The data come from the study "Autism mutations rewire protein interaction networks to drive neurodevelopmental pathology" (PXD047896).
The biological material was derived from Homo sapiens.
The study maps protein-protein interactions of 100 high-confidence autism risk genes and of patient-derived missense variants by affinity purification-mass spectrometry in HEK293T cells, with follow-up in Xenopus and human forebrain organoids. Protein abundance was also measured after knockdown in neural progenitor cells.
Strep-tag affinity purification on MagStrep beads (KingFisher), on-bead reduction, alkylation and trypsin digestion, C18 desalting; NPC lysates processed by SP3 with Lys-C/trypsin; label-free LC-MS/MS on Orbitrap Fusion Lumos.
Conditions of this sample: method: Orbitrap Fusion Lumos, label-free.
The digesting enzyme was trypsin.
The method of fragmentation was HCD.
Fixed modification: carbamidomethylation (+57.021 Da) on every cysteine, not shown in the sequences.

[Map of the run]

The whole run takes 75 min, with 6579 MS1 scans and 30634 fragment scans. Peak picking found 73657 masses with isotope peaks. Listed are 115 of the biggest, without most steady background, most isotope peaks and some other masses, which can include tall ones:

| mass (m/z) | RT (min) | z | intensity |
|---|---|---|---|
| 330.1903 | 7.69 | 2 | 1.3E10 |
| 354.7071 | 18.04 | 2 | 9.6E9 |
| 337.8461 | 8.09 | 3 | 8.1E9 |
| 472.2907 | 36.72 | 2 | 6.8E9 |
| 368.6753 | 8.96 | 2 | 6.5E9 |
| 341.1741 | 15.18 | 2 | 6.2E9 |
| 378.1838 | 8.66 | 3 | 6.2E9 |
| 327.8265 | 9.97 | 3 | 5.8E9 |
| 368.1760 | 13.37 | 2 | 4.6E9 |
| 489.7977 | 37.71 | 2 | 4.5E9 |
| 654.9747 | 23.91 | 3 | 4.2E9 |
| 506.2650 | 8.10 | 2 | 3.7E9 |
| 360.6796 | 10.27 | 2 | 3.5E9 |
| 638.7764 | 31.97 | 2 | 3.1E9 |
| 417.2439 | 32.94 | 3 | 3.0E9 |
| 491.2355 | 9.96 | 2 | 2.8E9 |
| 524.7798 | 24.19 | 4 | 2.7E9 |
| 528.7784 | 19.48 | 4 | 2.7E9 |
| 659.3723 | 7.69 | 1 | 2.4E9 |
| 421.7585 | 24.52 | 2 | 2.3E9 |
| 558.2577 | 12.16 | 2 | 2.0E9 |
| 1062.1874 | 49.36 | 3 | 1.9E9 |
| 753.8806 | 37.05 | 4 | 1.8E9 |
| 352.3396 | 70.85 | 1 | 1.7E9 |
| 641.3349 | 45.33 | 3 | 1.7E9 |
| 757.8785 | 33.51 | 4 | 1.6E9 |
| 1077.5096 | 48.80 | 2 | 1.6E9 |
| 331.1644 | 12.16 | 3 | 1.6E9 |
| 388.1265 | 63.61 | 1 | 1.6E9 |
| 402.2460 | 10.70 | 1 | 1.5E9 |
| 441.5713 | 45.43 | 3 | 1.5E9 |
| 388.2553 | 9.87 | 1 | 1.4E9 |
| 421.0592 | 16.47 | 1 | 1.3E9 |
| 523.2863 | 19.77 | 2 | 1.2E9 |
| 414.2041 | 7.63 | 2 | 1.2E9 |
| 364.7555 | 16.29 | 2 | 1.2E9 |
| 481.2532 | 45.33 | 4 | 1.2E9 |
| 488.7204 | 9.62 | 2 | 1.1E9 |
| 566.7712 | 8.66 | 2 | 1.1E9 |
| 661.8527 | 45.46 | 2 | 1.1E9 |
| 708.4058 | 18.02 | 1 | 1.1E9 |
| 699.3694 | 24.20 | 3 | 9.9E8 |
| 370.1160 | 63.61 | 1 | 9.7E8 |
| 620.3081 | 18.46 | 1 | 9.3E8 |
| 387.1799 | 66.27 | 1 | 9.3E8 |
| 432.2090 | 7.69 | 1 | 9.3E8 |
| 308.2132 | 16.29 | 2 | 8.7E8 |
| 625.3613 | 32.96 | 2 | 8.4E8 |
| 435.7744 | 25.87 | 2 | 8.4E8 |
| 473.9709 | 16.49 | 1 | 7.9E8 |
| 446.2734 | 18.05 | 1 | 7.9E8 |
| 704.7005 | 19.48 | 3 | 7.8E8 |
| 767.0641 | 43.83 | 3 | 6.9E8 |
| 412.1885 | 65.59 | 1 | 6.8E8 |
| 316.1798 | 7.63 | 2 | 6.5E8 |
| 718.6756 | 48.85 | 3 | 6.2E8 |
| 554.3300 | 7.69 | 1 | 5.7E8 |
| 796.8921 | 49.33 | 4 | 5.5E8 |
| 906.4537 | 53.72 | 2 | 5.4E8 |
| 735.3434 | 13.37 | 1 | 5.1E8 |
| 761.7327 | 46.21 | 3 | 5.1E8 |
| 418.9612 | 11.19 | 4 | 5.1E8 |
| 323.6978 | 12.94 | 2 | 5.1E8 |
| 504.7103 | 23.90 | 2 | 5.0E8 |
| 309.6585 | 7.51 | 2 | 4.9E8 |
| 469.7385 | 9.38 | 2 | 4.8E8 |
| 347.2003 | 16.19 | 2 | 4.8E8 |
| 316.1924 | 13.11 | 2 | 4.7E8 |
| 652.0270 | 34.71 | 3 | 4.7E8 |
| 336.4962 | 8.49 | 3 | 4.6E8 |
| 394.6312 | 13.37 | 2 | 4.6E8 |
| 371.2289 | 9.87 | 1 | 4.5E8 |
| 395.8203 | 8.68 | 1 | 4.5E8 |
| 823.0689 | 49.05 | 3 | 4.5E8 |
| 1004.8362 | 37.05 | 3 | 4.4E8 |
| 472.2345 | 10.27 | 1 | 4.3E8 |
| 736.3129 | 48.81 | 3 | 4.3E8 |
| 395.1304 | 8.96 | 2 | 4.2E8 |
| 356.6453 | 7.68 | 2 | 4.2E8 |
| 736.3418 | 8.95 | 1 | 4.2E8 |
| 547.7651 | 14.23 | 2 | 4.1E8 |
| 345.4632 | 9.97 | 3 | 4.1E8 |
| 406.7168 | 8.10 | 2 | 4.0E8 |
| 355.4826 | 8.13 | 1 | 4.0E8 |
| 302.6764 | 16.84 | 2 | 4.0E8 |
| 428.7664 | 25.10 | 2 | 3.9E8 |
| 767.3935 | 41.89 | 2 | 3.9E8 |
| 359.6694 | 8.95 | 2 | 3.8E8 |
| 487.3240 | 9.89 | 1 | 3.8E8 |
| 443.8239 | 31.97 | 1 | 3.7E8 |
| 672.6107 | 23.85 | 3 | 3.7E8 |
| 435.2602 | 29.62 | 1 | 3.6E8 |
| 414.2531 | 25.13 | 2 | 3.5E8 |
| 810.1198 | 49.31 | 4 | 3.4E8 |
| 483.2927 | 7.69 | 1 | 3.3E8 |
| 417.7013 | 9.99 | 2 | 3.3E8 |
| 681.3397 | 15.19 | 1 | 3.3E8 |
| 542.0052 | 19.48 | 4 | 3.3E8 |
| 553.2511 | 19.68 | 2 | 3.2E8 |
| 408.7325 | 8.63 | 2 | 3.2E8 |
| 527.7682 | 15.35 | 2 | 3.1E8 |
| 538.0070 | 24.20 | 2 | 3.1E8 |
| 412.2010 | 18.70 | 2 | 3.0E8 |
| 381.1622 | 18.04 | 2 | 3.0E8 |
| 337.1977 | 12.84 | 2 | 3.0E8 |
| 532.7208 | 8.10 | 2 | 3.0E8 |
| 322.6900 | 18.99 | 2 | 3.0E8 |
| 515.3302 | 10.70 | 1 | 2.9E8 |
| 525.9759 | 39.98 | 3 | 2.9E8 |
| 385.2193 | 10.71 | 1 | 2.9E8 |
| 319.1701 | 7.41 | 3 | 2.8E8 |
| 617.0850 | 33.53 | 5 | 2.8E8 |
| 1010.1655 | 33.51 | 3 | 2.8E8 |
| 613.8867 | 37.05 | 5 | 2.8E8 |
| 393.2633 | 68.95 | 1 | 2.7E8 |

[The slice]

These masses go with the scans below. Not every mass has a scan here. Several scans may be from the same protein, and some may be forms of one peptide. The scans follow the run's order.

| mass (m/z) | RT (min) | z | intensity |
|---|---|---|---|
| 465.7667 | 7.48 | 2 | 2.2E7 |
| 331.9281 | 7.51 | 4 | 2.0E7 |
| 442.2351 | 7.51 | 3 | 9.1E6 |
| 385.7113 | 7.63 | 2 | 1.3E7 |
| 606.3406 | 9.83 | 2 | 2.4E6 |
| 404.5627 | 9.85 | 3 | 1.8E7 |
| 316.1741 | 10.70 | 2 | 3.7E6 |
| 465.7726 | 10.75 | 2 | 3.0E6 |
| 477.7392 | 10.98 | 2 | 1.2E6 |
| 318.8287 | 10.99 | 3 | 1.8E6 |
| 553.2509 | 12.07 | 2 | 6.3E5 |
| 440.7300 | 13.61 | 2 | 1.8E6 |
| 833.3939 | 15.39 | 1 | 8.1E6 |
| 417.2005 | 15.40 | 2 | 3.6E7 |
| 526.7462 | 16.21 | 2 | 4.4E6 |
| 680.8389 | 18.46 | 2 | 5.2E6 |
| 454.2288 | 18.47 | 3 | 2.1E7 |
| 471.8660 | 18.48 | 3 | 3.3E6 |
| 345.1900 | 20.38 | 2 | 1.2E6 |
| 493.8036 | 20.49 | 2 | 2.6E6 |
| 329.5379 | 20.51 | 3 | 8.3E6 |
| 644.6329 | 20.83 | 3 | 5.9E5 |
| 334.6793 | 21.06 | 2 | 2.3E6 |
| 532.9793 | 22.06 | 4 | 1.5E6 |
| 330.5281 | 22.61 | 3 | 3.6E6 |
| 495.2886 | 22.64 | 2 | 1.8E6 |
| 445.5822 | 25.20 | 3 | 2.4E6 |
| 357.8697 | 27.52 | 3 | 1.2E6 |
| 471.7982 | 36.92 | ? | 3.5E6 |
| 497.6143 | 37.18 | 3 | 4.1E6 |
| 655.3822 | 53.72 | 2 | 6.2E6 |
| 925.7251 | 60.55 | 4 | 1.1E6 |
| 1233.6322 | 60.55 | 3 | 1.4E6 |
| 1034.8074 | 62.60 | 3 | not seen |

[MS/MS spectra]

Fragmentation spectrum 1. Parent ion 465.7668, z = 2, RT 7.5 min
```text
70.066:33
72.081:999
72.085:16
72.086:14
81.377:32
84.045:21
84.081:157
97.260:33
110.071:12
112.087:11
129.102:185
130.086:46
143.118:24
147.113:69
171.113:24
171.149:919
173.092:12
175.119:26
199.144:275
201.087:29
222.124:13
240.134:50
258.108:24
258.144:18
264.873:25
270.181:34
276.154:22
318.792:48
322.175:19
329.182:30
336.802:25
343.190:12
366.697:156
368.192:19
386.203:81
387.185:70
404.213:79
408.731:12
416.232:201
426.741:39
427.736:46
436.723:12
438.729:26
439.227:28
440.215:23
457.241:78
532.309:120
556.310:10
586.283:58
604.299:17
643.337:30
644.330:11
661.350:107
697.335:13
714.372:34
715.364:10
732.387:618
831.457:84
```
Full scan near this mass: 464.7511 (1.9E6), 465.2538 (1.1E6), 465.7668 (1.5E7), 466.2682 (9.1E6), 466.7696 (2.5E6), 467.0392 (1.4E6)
Possible sequences: {"VVAEKQEK": 0.99}
Source protein: Putative RNA-binding protein Luc7-like 2 (LUC7L2, Q9Y383)
What each peak is: 147.113 [y1], 276.154 [y2], 404.213 [y3], 532.309 [y4], 661.350 [y5], 732.387 [y6], 366.697 [y6++], 831.457 [y7], 416.232 [y7++], 199.144 [b2], 270.181 [b3], 129.102 [y1-H2O], 130.086 [y1-NH3], 258.144 [y2-H2O], 386.203 [y3-H2O], 387.185 [y3-NH3], 643.337 [y5-H2O], 644.330 [y5-NH3], 322.175 [y5-H2O++], 714.372 [y6-H2O], 715.364 [y6-NH3], 171.149 [a2], 143.118 [internal VA-CO], 171.113 [internal VA], 173.092 [internal AE-CO], 201.087 [internal AE], 258.108 [internal QE], 329.182 [internal AEK], 457.241 [internal AEKQ], 72.081 [imm. V], 84.045 [imm. E-H2O], 84.081 [imm. K-NH3]

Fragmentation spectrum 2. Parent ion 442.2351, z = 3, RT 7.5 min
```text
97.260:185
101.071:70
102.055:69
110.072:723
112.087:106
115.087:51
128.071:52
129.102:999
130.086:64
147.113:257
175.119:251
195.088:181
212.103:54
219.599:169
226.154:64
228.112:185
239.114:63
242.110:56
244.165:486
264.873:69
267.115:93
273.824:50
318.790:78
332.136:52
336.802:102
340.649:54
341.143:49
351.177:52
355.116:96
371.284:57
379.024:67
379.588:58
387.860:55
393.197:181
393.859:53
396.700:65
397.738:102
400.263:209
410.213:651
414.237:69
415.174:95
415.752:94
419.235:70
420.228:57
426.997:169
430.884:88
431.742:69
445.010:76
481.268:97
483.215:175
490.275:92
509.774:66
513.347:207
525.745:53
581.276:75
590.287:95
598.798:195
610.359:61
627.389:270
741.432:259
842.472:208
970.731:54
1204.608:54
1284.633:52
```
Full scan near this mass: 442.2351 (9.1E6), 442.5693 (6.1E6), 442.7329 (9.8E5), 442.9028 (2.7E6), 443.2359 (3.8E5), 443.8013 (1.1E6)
Possible sequences: {"KCGHTNNLRPK": 0.99}
Source protein: Ubiquitin-ribosomal protein eL40 fusion protein (UBA52, P62987)
What each peak is: 147.113 [y1], 244.165 [y2], 400.263 [y3], 513.347 [y4], 627.389 [y5], 741.432 [y6], 842.472 [y7], 490.275 [y8++], 598.798 [y10++], 483.215 [b4], 242.110 [b4++], 129.102 [y1-H2O], 130.086 [y1-NH3], 226.154 [y2-H2O], 610.359 [y5-NH3], 481.268 [y8-H2O++], 509.774 [y9-H2O++], 590.287 [y10-NH3++], 340.649 [b6-H2O++], 341.143 [b6-NH3++], 581.276 [b10-NH3++], 195.088 [internal GH], 239.114 [internal HT], 355.116 [internal CGH], 110.072 [imm. H], 112.087 [imm. R-NH3]

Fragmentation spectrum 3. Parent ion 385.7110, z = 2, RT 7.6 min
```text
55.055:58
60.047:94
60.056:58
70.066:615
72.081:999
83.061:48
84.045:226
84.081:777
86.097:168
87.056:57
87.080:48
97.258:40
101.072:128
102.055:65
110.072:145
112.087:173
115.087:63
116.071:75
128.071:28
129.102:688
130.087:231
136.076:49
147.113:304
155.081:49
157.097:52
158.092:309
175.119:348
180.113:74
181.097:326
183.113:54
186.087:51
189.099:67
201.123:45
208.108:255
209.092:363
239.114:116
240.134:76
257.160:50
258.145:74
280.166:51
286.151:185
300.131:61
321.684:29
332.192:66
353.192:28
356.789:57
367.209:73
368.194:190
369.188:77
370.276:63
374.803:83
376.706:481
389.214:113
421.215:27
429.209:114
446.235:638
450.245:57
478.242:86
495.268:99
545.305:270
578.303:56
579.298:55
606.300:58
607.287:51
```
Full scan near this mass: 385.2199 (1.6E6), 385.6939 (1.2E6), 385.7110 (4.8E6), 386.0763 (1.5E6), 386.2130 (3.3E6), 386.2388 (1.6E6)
Possible sequences: {"QPVGGGQK": 0.99}
Source protein: Nucleolar and coiled-body phosphoprotein 1 (NOLC1, Q14978)
What each peak is: 147.113 [y1], 332.192 [y3], 389.214 [y4], 446.235 [y5], 545.305 [y6], 321.684 [y7++], 129.102 [y1-H2O], 130.087 [y1-NH3], 257.160 [y2-H2O], 258.145 [y2-NH3], 429.209 [y5-NH3], 208.108 [b2-H2O], 209.092 [b2-NH3], 421.215 [b5-H2O], 478.242 [b6-H2O], 606.300 [b7-H2O], 607.287 [b7-NH3], 101.072 [a1], 376.706 [p-H2O++], 157.097 [internal VG], 158.092 [internal GQ-CO], 186.087 [internal GQ], 300.131 [internal GGGQ], 368.194 [internal PVGGG], 70.066 [imm. P], 72.081 [imm. V], 84.045 [imm. Q-NH3], 84.081 [imm. K-NH3]

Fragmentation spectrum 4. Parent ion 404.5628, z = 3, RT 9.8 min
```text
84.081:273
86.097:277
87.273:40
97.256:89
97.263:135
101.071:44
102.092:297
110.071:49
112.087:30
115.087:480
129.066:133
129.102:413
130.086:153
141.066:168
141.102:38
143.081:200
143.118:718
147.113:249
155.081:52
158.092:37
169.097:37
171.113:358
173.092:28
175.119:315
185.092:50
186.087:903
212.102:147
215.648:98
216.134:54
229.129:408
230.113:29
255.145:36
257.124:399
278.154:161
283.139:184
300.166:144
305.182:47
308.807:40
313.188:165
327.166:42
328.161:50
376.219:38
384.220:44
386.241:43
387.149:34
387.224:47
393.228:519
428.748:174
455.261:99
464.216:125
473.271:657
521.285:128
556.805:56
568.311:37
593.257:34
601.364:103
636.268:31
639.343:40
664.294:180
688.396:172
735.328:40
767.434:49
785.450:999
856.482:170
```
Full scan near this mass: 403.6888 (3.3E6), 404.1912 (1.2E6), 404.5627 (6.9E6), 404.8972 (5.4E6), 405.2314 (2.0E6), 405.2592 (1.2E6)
Possible sequences: {"VAGGAAPSKPASAK": 0.99}
Source protein: Nucleolar and coiled-body phosphoprotein 1 (NOLC1, Q14978)
What each peak is: 147.113 [y1], 305.182 [y3], 376.219 [y4], 473.271 [y5], 601.364 [y6], 688.396 [y7], 785.450 [y8], 393.228 [y8++], 856.482 [y9], 428.748 [y9++], 521.285 [y12++], 556.805 [y13++], 171.113 [b2], 129.102 [y1-H2O], 130.086 [y1-NH3], 455.261 [y5-H2O], 767.434 [y8-H2O], 384.220 [y8-H2O++], 143.118 [a2], 101.071 [internal AG-CO], 115.087 [internal AA-CO], 129.066 [internal AG], 141.102 [internal AP-CO], 143.081 [internal AA], 169.097 [internal AP], 185.092 [internal PS], 186.087 [internal AGG], 212.102 [internal ASA-H2O], 216.134 [internal SK], 230.113 [internal ASA], 257.124 [internal AGGA], 313.188 [internal PSK], 327.166 [internal AAPS], 568.311 [internal PSKPAS], 84.081 [imm. K-NH3]

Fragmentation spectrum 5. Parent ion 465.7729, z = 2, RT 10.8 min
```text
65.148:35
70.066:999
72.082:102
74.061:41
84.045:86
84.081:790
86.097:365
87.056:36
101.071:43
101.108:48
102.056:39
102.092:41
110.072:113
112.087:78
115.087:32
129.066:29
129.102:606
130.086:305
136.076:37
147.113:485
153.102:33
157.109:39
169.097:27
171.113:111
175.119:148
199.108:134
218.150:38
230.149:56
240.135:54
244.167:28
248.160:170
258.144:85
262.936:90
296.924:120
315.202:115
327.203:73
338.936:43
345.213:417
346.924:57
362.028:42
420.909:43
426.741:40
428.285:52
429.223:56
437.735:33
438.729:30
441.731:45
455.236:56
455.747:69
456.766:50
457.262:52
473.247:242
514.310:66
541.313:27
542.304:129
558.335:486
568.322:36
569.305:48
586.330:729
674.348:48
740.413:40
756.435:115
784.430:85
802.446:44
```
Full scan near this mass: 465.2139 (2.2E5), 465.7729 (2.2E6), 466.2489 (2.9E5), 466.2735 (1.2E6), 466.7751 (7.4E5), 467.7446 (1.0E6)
Possible sequences: {"KKMDIPAK": 0.85}
Source protein: RNA-binding protein RO60 (RO60, P10155)
What each peak is: 147.113 [y1], 218.150 [y2], 315.202 [y3], 428.285 [y4], 674.348 [y6], 802.446 [y7], 784.430 [b7], 129.102 [y1-H2O], 130.086 [y1-NH3], 101.108 [a1], 456.766 [p-H2O++], 457.262 [p-NH3++], 70.066 [imm. P], 84.081 [imm. K-NH3], 86.097 [imm. L/I]

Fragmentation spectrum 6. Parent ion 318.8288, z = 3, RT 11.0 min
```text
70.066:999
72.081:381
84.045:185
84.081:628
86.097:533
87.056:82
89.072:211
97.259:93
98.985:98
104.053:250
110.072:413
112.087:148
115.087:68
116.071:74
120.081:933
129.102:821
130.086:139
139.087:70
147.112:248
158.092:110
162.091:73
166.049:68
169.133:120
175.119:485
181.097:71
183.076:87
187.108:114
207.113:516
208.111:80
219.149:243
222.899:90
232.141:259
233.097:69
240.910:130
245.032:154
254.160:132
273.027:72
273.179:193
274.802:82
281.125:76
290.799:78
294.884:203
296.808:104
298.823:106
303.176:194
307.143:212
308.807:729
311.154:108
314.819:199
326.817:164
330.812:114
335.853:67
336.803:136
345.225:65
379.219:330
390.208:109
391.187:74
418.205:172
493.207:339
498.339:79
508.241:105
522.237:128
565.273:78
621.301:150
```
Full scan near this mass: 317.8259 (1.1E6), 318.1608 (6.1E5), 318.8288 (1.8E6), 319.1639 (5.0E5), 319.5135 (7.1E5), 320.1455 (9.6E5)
Possible sequences: {"SFVKGECK": 0.95}
Source protein: Zinc finger CCCH-type antiviral protein 1-like (ZC3HAV1L, Q96H79)
What each peak is: 147.112 [y1], 307.143 [y2], 493.207 [y4], 621.301 [y5], 311.154 [y5++], 129.102 [y1-H2O], 130.086 [y1-NH3], 207.113 [a2], 72.081 [imm. V], 84.045 [imm. E-H2O], 84.081 [imm. K-NH3], 120.081 [imm. F]

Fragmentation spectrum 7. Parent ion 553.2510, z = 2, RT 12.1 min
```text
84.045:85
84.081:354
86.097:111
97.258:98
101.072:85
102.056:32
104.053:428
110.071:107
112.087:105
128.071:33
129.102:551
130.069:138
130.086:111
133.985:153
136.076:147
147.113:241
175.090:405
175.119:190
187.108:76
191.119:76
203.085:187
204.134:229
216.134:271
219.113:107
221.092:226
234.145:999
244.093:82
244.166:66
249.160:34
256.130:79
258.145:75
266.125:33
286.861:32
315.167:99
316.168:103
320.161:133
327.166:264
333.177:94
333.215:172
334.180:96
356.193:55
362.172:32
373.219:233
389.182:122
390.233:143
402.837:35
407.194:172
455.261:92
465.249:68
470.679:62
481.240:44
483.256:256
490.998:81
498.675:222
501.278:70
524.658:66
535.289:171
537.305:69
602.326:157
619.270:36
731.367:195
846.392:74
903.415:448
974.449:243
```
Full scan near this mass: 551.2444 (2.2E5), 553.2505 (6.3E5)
Possible sequences: {"MAGDETQPTR": 0.99}
Source protein: Splicing regulatory glutamine/lysine-rich protein 1 (SREK1, Q8WXA9)
What each peak is: 175.119 [y1], 373.219 [y3], 501.278 [y4], 602.326 [y5], 731.367 [y6], 846.392 [y7], 903.415 [y8], 974.449 [y9], 203.085 [b2], 356.193 [y3-NH3], 175.090 [a2], 244.093 [internal AGD], 327.166 [internal TQP], 84.045 [imm. E-H2O], 101.072 [imm. Q], 102.056 [imm. E], 104.053 [imm. M], 112.087 [imm. R-NH3]

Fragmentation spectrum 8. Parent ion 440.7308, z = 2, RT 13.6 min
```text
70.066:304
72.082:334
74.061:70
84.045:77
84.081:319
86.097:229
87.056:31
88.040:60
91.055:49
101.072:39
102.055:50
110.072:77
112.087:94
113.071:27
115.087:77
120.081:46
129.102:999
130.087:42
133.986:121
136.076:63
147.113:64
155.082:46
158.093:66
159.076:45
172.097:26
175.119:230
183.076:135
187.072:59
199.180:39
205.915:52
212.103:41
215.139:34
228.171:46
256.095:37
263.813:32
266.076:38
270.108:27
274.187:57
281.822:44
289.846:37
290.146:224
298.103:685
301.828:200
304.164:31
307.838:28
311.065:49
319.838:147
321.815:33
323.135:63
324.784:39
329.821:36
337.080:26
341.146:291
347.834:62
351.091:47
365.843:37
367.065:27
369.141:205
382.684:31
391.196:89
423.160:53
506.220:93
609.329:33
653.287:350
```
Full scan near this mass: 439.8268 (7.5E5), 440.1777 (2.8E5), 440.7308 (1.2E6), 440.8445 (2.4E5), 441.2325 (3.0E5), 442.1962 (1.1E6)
Possible sequences: {"VKFTDDR": 0.99}
Source protein: Putative RNA-binding protein Luc7-like 1 (LUC7L, Q9NQ29)
What each peak is: 175.119 [y1], 290.146 [y2], 506.220 [y4], 653.287 [y5], 391.196 [y6++], 228.171 [b2], 158.093 [y1-NH3], 382.684 [y6-NH3++], 72.082 [imm. V], 74.061 [imm. T], 84.081 [imm. K-NH3], 88.040 [imm. D], 112.087 [imm. R-NH3], 120.081 [imm. F]

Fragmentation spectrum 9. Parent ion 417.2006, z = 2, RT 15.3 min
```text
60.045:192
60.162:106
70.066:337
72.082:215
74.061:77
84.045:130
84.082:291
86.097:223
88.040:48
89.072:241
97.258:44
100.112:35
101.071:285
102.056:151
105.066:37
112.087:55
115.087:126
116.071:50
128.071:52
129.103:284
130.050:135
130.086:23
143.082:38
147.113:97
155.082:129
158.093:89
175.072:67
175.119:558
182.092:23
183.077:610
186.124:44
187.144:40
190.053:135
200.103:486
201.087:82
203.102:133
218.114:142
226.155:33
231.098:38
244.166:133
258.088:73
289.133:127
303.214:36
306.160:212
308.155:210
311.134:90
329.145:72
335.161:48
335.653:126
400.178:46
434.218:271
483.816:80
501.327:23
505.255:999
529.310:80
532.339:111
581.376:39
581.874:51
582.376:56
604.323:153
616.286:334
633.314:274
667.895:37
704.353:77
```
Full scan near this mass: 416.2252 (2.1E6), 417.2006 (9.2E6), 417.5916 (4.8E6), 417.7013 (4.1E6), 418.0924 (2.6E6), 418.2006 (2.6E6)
Possible sequences: {"(+42.01)-SAQAQMR": 0.99}
Source protein: Putative RNA-binding protein Luc7-like 2 (LUC7L2, Q9Y383) (or a close relative)
What each peak is: 175.119 [y1], 306.160 [y2], 434.218 [y3], 505.255 [y4], 633.314 [y5], 704.353 [y6], 130.050 [b1], 201.087 [b2], 329.145 [b3], 400.178 [b4], 158.093 [y1-NH3], 289.133 [y2-NH3], 616.286 [y5-NH3], 183.077 [b2-H2O], 311.134 [b3-H2O], 102.056 [a1], 200.103 [internal AQ], 60.045 [imm. S], 84.045 [imm. Q-NH3], 101.071 [imm. Q], 112.087 [imm. R-NH3]

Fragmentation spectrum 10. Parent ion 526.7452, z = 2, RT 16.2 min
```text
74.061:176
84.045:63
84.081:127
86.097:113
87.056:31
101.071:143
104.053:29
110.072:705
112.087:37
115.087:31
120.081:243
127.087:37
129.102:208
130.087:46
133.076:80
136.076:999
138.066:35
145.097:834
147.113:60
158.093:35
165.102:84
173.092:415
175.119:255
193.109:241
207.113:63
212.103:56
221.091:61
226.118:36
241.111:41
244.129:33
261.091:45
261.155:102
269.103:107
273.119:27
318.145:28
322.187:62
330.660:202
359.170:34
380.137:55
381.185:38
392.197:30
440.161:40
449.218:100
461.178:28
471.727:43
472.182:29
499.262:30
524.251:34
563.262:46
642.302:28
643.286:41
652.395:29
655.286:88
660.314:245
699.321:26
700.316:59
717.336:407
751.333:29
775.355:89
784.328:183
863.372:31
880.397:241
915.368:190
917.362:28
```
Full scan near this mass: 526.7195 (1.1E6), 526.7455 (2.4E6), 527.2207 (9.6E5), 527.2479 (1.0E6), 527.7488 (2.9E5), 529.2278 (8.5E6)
Possible sequences: {"TAYGPNGMNK": 0.99}
Source protein: T-complex protein 1 subunit theta (CCT8, P50990)
What each peak is: 147.113 [y1], 261.155 [y2], 392.197 [y3], 449.218 [y4], 563.262 [y5], 660.314 [y6], 330.660 [y6++], 717.336 [y7], 359.170 [y7++], 880.397 [y8], 173.092 [b2], 129.102 [y1-H2O], 130.087 [y1-NH3], 244.129 [y2-NH3], 863.372 [y8-NH3], 318.145 [b3-H2O], 643.286 [b7-H2O], 74.061 [a1], 145.097 [a2], 212.103 [internal PN], 221.091 [internal YG], 84.081 [imm. K-NH3], 87.056 [imm. N], 104.053 [imm. M], 136.076 [imm. Y]

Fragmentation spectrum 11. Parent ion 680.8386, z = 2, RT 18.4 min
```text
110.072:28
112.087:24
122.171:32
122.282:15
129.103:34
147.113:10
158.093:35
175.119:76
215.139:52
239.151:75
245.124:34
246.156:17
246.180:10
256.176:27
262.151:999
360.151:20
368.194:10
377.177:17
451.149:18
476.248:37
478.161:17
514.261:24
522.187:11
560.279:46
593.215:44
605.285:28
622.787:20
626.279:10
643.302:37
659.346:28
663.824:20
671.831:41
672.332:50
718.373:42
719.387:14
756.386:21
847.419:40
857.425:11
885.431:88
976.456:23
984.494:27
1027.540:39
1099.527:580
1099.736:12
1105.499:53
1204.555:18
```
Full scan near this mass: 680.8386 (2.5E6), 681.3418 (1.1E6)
Possible sequences: {"VREEEIEVDSR": 0.99}
Source protein: Nucleolar and coiled-body phosphoprotein 1 (NOLC1, Q14978)
What each peak is: 175.119 [y1], 262.151 [y2], 377.177 [y3], 476.248 [y4], 605.285 [y5], 718.373 [y6], 847.419 [y7], 976.456 [y8], 1105.499 [y9], 256.176 [b2], 514.261 [b4], 643.302 [b5], 756.386 [b6], 885.431 [b7], 984.494 [b8], 1099.527 [b9], 158.093 [y1-NH3], 245.124 [y2-NH3], 360.151 [y3-NH3], 622.787 [y10-NH3++], 239.151 [b2-NH3], 368.194 [b3-NH3], 626.279 [b5-NH3], 671.831 [p-H2O++], 672.332 [p-NH3++], 112.087 [imm. R-NH3]

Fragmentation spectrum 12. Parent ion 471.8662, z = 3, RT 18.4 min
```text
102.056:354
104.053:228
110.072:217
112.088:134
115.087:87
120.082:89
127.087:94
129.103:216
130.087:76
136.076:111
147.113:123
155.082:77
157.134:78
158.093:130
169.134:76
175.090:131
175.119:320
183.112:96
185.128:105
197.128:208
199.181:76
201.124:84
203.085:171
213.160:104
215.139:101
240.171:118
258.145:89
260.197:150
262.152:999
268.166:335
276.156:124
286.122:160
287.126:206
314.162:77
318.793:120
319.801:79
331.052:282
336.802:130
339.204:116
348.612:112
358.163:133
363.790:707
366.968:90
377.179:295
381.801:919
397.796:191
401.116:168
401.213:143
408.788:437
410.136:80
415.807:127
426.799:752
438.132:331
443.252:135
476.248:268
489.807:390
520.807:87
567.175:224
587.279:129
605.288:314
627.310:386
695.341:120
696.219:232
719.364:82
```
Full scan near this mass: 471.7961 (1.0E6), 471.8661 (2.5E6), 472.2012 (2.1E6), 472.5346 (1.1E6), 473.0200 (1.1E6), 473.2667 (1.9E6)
Compared with scan 11, the neutral mass is about 52.91 Da heavier. Shared peaks include that scan's y1, y2, y3, y4 and y5. Shifted by that mass: that scan's b4 to 567.175, b5 to 696.219.
Possible sequences: {"VREEEIEVDSR with an iron(III) ion in place of three protons (+52.911 Da); the site is not settled": 0.90}
Source protein: Nucleolar and coiled-body phosphoprotein 1 (NOLC1, Q14978)
What each peak is: 175.119 [y1], 262.152 [y2], 377.179 [y3], 476.248 [y4], 605.288 [y5], 438.132 [b3], 567.175 [b4], 696.219 [b5], 348.612 [b5++], 158.093 [y1-NH3], 587.279 [y5-H2O], 410.136 [a3], 102.056 [imm. E], 112.088 [imm. R-NH3]

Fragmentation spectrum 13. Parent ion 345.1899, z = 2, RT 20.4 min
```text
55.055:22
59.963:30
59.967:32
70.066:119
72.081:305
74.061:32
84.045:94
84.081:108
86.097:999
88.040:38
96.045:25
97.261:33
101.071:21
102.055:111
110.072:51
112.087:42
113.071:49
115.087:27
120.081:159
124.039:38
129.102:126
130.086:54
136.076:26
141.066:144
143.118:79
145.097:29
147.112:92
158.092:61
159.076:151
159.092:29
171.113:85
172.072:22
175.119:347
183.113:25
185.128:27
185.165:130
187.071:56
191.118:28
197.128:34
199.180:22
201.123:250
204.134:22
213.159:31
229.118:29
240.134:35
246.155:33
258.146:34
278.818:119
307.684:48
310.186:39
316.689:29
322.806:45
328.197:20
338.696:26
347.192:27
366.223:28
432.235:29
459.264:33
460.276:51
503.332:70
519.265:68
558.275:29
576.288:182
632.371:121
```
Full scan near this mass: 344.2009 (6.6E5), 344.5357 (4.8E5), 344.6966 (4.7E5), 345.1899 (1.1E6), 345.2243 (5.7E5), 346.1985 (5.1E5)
Possible sequences: unassigned

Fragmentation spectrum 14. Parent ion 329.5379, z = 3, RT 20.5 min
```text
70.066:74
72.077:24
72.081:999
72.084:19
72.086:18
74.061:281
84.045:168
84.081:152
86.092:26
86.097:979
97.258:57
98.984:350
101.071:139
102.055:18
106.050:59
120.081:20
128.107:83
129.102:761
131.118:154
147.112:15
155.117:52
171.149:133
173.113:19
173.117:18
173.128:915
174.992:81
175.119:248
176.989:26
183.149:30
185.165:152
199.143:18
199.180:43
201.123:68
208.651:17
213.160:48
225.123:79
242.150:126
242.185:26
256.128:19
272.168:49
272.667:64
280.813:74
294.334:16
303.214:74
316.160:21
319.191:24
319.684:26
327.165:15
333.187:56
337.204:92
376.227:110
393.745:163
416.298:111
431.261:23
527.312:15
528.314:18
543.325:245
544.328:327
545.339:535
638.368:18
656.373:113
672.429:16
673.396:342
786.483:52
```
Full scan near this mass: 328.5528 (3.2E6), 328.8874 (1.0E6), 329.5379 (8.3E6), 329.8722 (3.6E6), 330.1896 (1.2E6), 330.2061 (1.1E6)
Possible sequences: {"TVLQEIKR": 0.99}
Source protein: PHD finger protein 6 (PHF6, Q8IWS0)
What each peak is: 175.119 [y1], 303.214 [y2], 416.298 [y3], 208.651 [y3++], 545.339 [y4], 673.396 [y5], 337.204 [y5++], 786.483 [y6], 393.745 [y6++], 201.123 [b2], 528.314 [y4-NH3], 656.373 [y5-NH3], 74.061 [a1], 173.128 [a2], 185.165 [internal VL-CO], 213.160 [internal VL], 242.150 [internal LQ], 242.185 [internal IK], 72.081 [imm. V], 84.045 [imm. E-H2O], 84.081 [imm. K-NH3], 86.097 [imm. L/I], 101.071 [imm. Q], 102.055 [imm. E]

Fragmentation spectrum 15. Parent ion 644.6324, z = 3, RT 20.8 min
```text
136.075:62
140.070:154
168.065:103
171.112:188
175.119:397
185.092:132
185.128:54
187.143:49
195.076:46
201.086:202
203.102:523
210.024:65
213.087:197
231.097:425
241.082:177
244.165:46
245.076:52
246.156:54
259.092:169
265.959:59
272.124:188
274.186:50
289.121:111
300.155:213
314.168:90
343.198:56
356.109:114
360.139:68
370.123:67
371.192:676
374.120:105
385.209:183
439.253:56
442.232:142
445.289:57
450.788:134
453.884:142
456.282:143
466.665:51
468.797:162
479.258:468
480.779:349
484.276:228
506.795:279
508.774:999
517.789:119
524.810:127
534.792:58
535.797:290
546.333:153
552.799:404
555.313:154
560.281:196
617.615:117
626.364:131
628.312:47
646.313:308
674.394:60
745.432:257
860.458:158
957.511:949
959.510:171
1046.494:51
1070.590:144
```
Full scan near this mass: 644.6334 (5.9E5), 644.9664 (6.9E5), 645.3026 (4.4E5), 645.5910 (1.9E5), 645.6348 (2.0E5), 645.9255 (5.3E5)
Possible sequences: {"TEEEEEDLPDAQTAAKR": 0.99}
Source protein: Regulator of G-protein signaling 10 (RGS10, O43665)
What each peak is: 175.119 [y1], 445.289 [y4], 546.333 [y5], 674.394 [y6], 745.432 [y7], 860.458 [y8], 957.511 [y9], 479.258 [y9++], 1070.590 [y10], 535.797 [y10++], 231.097 [b2], 360.139 [b3], 213.087 [b2-H2O], 203.102 [a2], 356.109 [internal EED-H2O], 374.120 [internal EED]

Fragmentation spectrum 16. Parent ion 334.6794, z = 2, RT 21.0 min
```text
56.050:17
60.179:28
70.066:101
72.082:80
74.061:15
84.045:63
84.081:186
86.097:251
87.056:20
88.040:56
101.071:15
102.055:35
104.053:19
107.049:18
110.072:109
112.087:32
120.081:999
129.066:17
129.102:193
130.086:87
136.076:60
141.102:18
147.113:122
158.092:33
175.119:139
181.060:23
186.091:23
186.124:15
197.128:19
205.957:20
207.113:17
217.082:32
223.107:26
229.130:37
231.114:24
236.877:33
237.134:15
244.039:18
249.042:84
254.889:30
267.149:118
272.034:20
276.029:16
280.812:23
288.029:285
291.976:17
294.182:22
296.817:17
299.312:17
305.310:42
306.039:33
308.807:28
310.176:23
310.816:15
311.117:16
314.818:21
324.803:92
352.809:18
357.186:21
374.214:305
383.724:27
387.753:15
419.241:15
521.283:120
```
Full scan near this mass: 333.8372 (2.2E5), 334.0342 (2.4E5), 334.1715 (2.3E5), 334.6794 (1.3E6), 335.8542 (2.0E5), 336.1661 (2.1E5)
Possible sequences: none found

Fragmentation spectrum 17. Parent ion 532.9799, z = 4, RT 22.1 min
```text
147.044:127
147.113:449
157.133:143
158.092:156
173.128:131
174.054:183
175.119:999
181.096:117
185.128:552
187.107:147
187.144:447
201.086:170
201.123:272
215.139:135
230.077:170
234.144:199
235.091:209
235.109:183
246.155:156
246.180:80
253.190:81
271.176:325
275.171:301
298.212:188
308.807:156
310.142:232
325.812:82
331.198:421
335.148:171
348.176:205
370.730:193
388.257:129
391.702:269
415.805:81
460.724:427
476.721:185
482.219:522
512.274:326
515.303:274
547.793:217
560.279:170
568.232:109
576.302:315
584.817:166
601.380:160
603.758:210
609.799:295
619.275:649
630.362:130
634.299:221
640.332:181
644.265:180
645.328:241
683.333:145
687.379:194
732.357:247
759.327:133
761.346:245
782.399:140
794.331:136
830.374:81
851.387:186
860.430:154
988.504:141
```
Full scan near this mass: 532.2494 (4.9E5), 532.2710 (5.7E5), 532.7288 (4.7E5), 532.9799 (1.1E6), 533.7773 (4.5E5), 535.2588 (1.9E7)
Possible sequences: {"YQRGECQACDQLHFCR as its M+1 isotope": 0.99}
Source protein: Zinc finger CCCH-type antiviral protein 1-like (ZC3HAV1L, Q96H79)
What each peak is: 175.119 [y1], 335.148 [y2], 482.219 [y3], 619.275 [y4], 310.142 [y4++], 732.357 [y5], 860.430 [y6], 568.232 [y8++], 603.758 [y9++], 634.299 [b5], 794.331 [b6], 158.092 [y1-NH3]

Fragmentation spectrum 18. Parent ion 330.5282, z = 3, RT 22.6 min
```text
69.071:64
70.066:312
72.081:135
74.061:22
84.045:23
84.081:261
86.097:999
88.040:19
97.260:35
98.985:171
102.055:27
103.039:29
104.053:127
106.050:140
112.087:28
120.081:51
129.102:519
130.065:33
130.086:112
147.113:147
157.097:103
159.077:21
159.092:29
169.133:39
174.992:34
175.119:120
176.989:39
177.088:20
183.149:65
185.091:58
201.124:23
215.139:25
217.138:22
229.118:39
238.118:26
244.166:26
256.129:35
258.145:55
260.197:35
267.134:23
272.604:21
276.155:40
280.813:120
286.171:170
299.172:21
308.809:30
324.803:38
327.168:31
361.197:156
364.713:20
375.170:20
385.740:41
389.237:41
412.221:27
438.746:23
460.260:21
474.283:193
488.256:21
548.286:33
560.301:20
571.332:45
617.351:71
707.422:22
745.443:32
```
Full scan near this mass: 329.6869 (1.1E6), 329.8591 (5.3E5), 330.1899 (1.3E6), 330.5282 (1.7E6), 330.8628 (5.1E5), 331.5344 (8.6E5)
Possible sequences: {"IMKDILEK": 0.90}
Source protein: Heat shock protein HSP 90-alpha (HSP90AA1, P07900)
What each peak is: 147.113 [y1], 74.061 [y1++], 276.155 [y2], 389.237 [y3], 617.351 [y5], 745.443 [y6], 438.746 [y7++], 488.256 [b4], 129.102 [y1-H2O], 130.086 [y1-NH3], 258.145 [y2-H2O], 130.065 [y2-NH3++], 364.713 [y6-NH3++], 217.138 [a2], 460.260 [a4], 375.170 [internal MKD], 84.045 [imm. E-H2O], 84.081 [imm. K-NH3], 86.097 [imm. L/I], 88.040 [imm. D], 102.055 [imm. E], 104.053 [imm. M]

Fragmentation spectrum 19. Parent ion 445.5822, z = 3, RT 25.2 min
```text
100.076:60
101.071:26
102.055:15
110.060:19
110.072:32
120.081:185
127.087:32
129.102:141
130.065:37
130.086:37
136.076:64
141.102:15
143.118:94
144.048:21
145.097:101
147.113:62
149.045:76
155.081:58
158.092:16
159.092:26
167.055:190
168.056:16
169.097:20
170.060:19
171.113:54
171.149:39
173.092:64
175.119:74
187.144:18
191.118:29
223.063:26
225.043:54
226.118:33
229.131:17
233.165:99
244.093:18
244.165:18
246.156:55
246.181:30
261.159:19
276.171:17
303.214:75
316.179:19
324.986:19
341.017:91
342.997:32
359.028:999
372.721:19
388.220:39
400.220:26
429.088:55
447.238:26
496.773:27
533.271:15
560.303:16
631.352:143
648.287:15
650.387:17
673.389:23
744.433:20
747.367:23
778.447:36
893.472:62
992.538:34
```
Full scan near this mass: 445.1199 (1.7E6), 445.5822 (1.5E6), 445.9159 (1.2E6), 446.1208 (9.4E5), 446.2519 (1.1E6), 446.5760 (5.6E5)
Possible sequences: {"ATAVVDGAFKEVK": 0.99}
Source protein: Peroxiredoxin-2 (PRDX2, P32119)
What each peak is: 147.113 [y1], 246.181 [y2], 650.387 [y5], 778.447 [y7], 893.472 [y8], 447.238 [y8++], 992.538 [y9], 496.773 [y9++], 388.220 [y11+++], 173.092 [b2], 129.102 [y1-H2O], 130.086 [y1-NH3], 155.081 [b2-H2O], 226.118 [b3-H2O], 145.097 [a2], 244.093 [internal DGA], 102.055 [imm. E], 120.081 [imm. F]

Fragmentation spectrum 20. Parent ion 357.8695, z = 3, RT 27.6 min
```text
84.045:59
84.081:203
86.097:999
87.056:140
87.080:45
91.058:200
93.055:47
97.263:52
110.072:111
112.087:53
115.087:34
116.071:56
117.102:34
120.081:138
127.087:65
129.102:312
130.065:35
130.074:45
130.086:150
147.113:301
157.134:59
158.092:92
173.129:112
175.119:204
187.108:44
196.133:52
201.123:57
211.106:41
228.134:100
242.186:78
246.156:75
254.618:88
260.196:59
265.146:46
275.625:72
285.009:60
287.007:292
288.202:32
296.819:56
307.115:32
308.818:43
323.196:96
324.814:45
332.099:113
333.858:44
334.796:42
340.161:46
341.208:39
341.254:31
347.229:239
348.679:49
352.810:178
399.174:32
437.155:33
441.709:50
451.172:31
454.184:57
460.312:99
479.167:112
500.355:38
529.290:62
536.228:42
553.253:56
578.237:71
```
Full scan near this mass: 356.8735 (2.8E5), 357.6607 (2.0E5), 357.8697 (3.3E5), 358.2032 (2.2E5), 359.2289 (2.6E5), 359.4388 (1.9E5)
Possible sequences: {"NGGHFVISIK": 0.90}
Source protein: rRNA 2'-O-methyltransferase fibrillarin (FBL, P22087)
What each peak is: 147.113 [y1], 260.196 [y2], 347.229 [y3], 460.312 [y4], 129.102 [y1-H2O], 130.086 [y1-NH3], 242.186 [y2-H2O], 87.056 [a1], 399.174 [internal GGHF], 84.081 [imm. K-NH3], 86.097 [imm. L/I], 110.072 [imm. H], 120.081 [imm. F]

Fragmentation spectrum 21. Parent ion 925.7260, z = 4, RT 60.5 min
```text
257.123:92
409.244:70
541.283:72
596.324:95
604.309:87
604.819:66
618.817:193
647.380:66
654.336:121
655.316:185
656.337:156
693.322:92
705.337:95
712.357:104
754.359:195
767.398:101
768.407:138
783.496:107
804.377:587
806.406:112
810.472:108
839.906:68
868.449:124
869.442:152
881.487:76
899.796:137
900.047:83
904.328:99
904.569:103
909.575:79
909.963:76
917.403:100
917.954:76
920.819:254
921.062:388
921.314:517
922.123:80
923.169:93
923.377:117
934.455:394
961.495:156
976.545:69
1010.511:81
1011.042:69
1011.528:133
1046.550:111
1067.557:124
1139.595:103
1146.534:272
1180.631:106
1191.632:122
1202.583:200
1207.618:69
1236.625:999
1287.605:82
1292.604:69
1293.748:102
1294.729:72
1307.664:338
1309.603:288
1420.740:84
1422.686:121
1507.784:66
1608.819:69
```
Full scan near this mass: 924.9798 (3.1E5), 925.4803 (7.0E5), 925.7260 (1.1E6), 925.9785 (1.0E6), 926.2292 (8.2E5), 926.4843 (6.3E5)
Possible sequences: {"ILLLQNDPCLLPEVCLLYNKGEALYGYCNLK as its M+3 isotope": 0.55}
Source protein: Zinc finger CCCH-type antiviral protein 1-like (ZC3HAV1L, Q96H79), if the peptide is right
What each peak is: 754.359 [y6], 917.403 [y7], 1287.605 [y11], 1202.583 [y20++], 810.472 [b7], 1067.557 [b9], 1180.631 [b10], 1293.748 [b11]

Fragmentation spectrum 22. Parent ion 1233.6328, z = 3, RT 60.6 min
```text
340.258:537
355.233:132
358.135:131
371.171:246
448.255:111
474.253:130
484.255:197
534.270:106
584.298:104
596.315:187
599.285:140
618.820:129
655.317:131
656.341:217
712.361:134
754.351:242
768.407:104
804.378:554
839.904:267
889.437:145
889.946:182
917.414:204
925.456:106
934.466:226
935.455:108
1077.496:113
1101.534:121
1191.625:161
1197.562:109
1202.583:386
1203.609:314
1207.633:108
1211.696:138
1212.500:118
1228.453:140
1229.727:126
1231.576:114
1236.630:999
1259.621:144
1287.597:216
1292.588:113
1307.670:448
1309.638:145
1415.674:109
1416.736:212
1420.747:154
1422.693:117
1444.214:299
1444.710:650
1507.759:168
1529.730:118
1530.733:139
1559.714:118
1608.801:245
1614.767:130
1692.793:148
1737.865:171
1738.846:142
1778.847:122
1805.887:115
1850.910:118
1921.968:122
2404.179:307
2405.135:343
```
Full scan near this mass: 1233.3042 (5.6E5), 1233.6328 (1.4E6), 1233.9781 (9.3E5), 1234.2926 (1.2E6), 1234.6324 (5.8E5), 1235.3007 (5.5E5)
Possible sequences: {"ILLLQNDPCLLPEVCLLYNKGEALYGYCNLK as its M+2 isotope": 0.75, "ILLLQN(+0.98)DPCLLPEVCLLYNKGEALYGYCNLK as its M+1 isotope": 0.10}
The extra dalton could be deamidation or an isotope peak.
Source protein: Zinc finger CCCH-type antiviral protein 1-like (ZC3HAV1L, Q96H79)
What each peak is under the best match: 534.270 [y4], 754.351 [y6], 917.414 [y7], 1101.534 [y9], 1287.597 [y11], 1529.730 [y13], 1692.793 [y14], 1805.887 [y15], 2404.179 [y20], 1202.583 [y20++], 1444.214 [y24++], 340.258 [b3], 355.233 [internal LLQ], 358.135 [internal QND], 371.171 [internal PCL], 484.255 [internal PCLL], 599.285 [internal PEVCL], 712.361 [internal PEVCLL], 1444.710 [y24++ isotope], 1530.733 [y13 isotope]

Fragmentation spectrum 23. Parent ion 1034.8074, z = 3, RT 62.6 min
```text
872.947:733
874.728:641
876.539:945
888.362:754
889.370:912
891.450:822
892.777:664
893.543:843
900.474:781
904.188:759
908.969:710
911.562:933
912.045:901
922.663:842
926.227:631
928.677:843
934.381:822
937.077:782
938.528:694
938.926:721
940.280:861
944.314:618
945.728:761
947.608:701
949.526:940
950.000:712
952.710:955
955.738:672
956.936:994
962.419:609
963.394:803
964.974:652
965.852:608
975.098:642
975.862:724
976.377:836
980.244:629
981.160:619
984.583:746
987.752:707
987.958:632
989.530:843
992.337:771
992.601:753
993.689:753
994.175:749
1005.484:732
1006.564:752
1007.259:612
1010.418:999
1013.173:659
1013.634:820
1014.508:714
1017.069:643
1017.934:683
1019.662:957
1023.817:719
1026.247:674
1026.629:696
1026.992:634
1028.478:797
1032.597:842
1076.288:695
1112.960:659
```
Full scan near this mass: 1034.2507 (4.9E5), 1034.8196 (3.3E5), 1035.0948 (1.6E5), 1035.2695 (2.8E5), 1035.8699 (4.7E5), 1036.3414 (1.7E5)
Possible sequences: {"QDGGQN(+0.98)ESFKRYEEELEINDFPQTAR as its M+1 isotope": 0.25, "QDGGQNESFKRYEEELEIN(+0.98)DFPQTAR as its M+1 isotope": 0.10, "Q(+0.98)DGGQNESFKRYEEELEINDFPQTAR as its M+1 isotope": 0.10, "QDGGQNESFKRYEEELEINDFPQ(+0.98)TAR as its M+1 isotope": 0.05}
Source protein: Probable ATP-dependent RNA helicase DDX46 (DDX46, Q7L014), if the peptide is right
What each peak is under the best match: 1005.484 [y16++], 1028.478 [p-H2O+++]

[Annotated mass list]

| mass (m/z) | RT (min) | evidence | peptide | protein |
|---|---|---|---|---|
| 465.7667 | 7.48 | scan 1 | VVAEKQEK | LUC7L2 |
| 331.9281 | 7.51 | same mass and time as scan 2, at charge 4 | KCGHTNNLRPK | UBA52 |
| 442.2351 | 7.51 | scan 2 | KCGHTNNLRPK | UBA52 |
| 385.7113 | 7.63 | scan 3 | QPVGGGQK | NOLC1 |
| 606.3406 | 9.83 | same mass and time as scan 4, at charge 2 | VAGGAAPSKPASAK | NOLC1 |
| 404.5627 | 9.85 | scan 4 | VAGGAAPSKPASAK | NOLC1 |
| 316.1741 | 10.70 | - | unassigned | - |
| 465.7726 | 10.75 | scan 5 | KKMDIPAK | RO60 |
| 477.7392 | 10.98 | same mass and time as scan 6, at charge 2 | SFVKGECK | ZC3HAV1L |
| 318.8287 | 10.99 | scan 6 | SFVKGECK | ZC3HAV1L |
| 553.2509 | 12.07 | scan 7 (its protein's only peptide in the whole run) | MAGDETQPTR | SREK1 (rests on one peptide) |
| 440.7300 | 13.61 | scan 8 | VKFTDDR | LUC7L |
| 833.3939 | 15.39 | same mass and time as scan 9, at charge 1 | (+42.01)-SAQAQMR | LUC7L2 (or a close relative) |
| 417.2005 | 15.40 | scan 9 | (+42.01)-SAQAQMR | LUC7L2 (or a close relative) |
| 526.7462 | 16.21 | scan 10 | TAYGPNGMNK | CCT8 |
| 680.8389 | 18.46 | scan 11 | VREEEIEVDSR | NOLC1 |
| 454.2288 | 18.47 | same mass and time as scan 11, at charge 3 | VREEEIEVDSR | NOLC1 |
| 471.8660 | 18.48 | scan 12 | VREEEIEVDSR, carrying an iron(III) ion in place of three protons (+52.911 Da) at an undetermined site | NOLC1 |
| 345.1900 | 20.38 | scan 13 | unassigned | - |
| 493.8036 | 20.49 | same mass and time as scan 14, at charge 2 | TVLQEIKR | PHF6 |
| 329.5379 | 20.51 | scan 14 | TVLQEIKR | PHF6 |
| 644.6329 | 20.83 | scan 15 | TEEEEEDLPDAQTAAKR | RGS10 |
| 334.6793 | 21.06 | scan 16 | unassigned | - |
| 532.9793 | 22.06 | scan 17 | YQRGECQACDQLHFCR as its M+1 isotope | ZC3HAV1L |
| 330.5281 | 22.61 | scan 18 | IMKDILEK | HSP90AA1 |
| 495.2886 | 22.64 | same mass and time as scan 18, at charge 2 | IMKDILEK | HSP90AA1 |
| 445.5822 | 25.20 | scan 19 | ATAVVDGAFKEVK | PRDX2 |
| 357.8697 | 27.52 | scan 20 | NGGHFVISIK | FBL |
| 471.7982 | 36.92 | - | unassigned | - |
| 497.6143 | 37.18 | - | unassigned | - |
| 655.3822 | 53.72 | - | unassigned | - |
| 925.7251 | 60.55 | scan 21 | ILLLQNDPCLLPEVCLLYNKGEALYGYCNLK as its M+3 isotope (uncertain) | ZC3HAV1L, if the peptide is right |
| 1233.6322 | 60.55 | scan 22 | ILLLQNDPCLLPEVCLLYNKGEALYGYCNLK as its M+2 isotope (uncertain) | ZC3HAV1L |
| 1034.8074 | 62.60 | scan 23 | QDGGQN(+0.98)ESFKRYEEELEINDFPQTAR as its M+1 isotope (only a guess) | DDX46, if the peptide is right |

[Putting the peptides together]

- Scans 1 and 9: 2 peptides of Putative RNA-binding protein Luc7-like 2 (LUC7L2, Q9Y383). These scans cover residues 2-8 and 231-238 of its 392 residues. 1 of the peptides could also come from a close relative.
- Scans 3, 4, 11 and 12: 3 peptides of Nucleolar and coiled-body phosphoprotein 1 (NOLC1, Q14978). These scans cover residues 408-415, 497-510 and 628-638 of its 699 residues.
- Scans 6, 17 and 22: 3 peptides of Zinc finger CCCH-type antiviral protein 1-like (ZC3HAV1L, Q96H79). These scans cover residues 94-109, 155-185 and 196-203 of its 300 residues. Scan 21 may belong here too.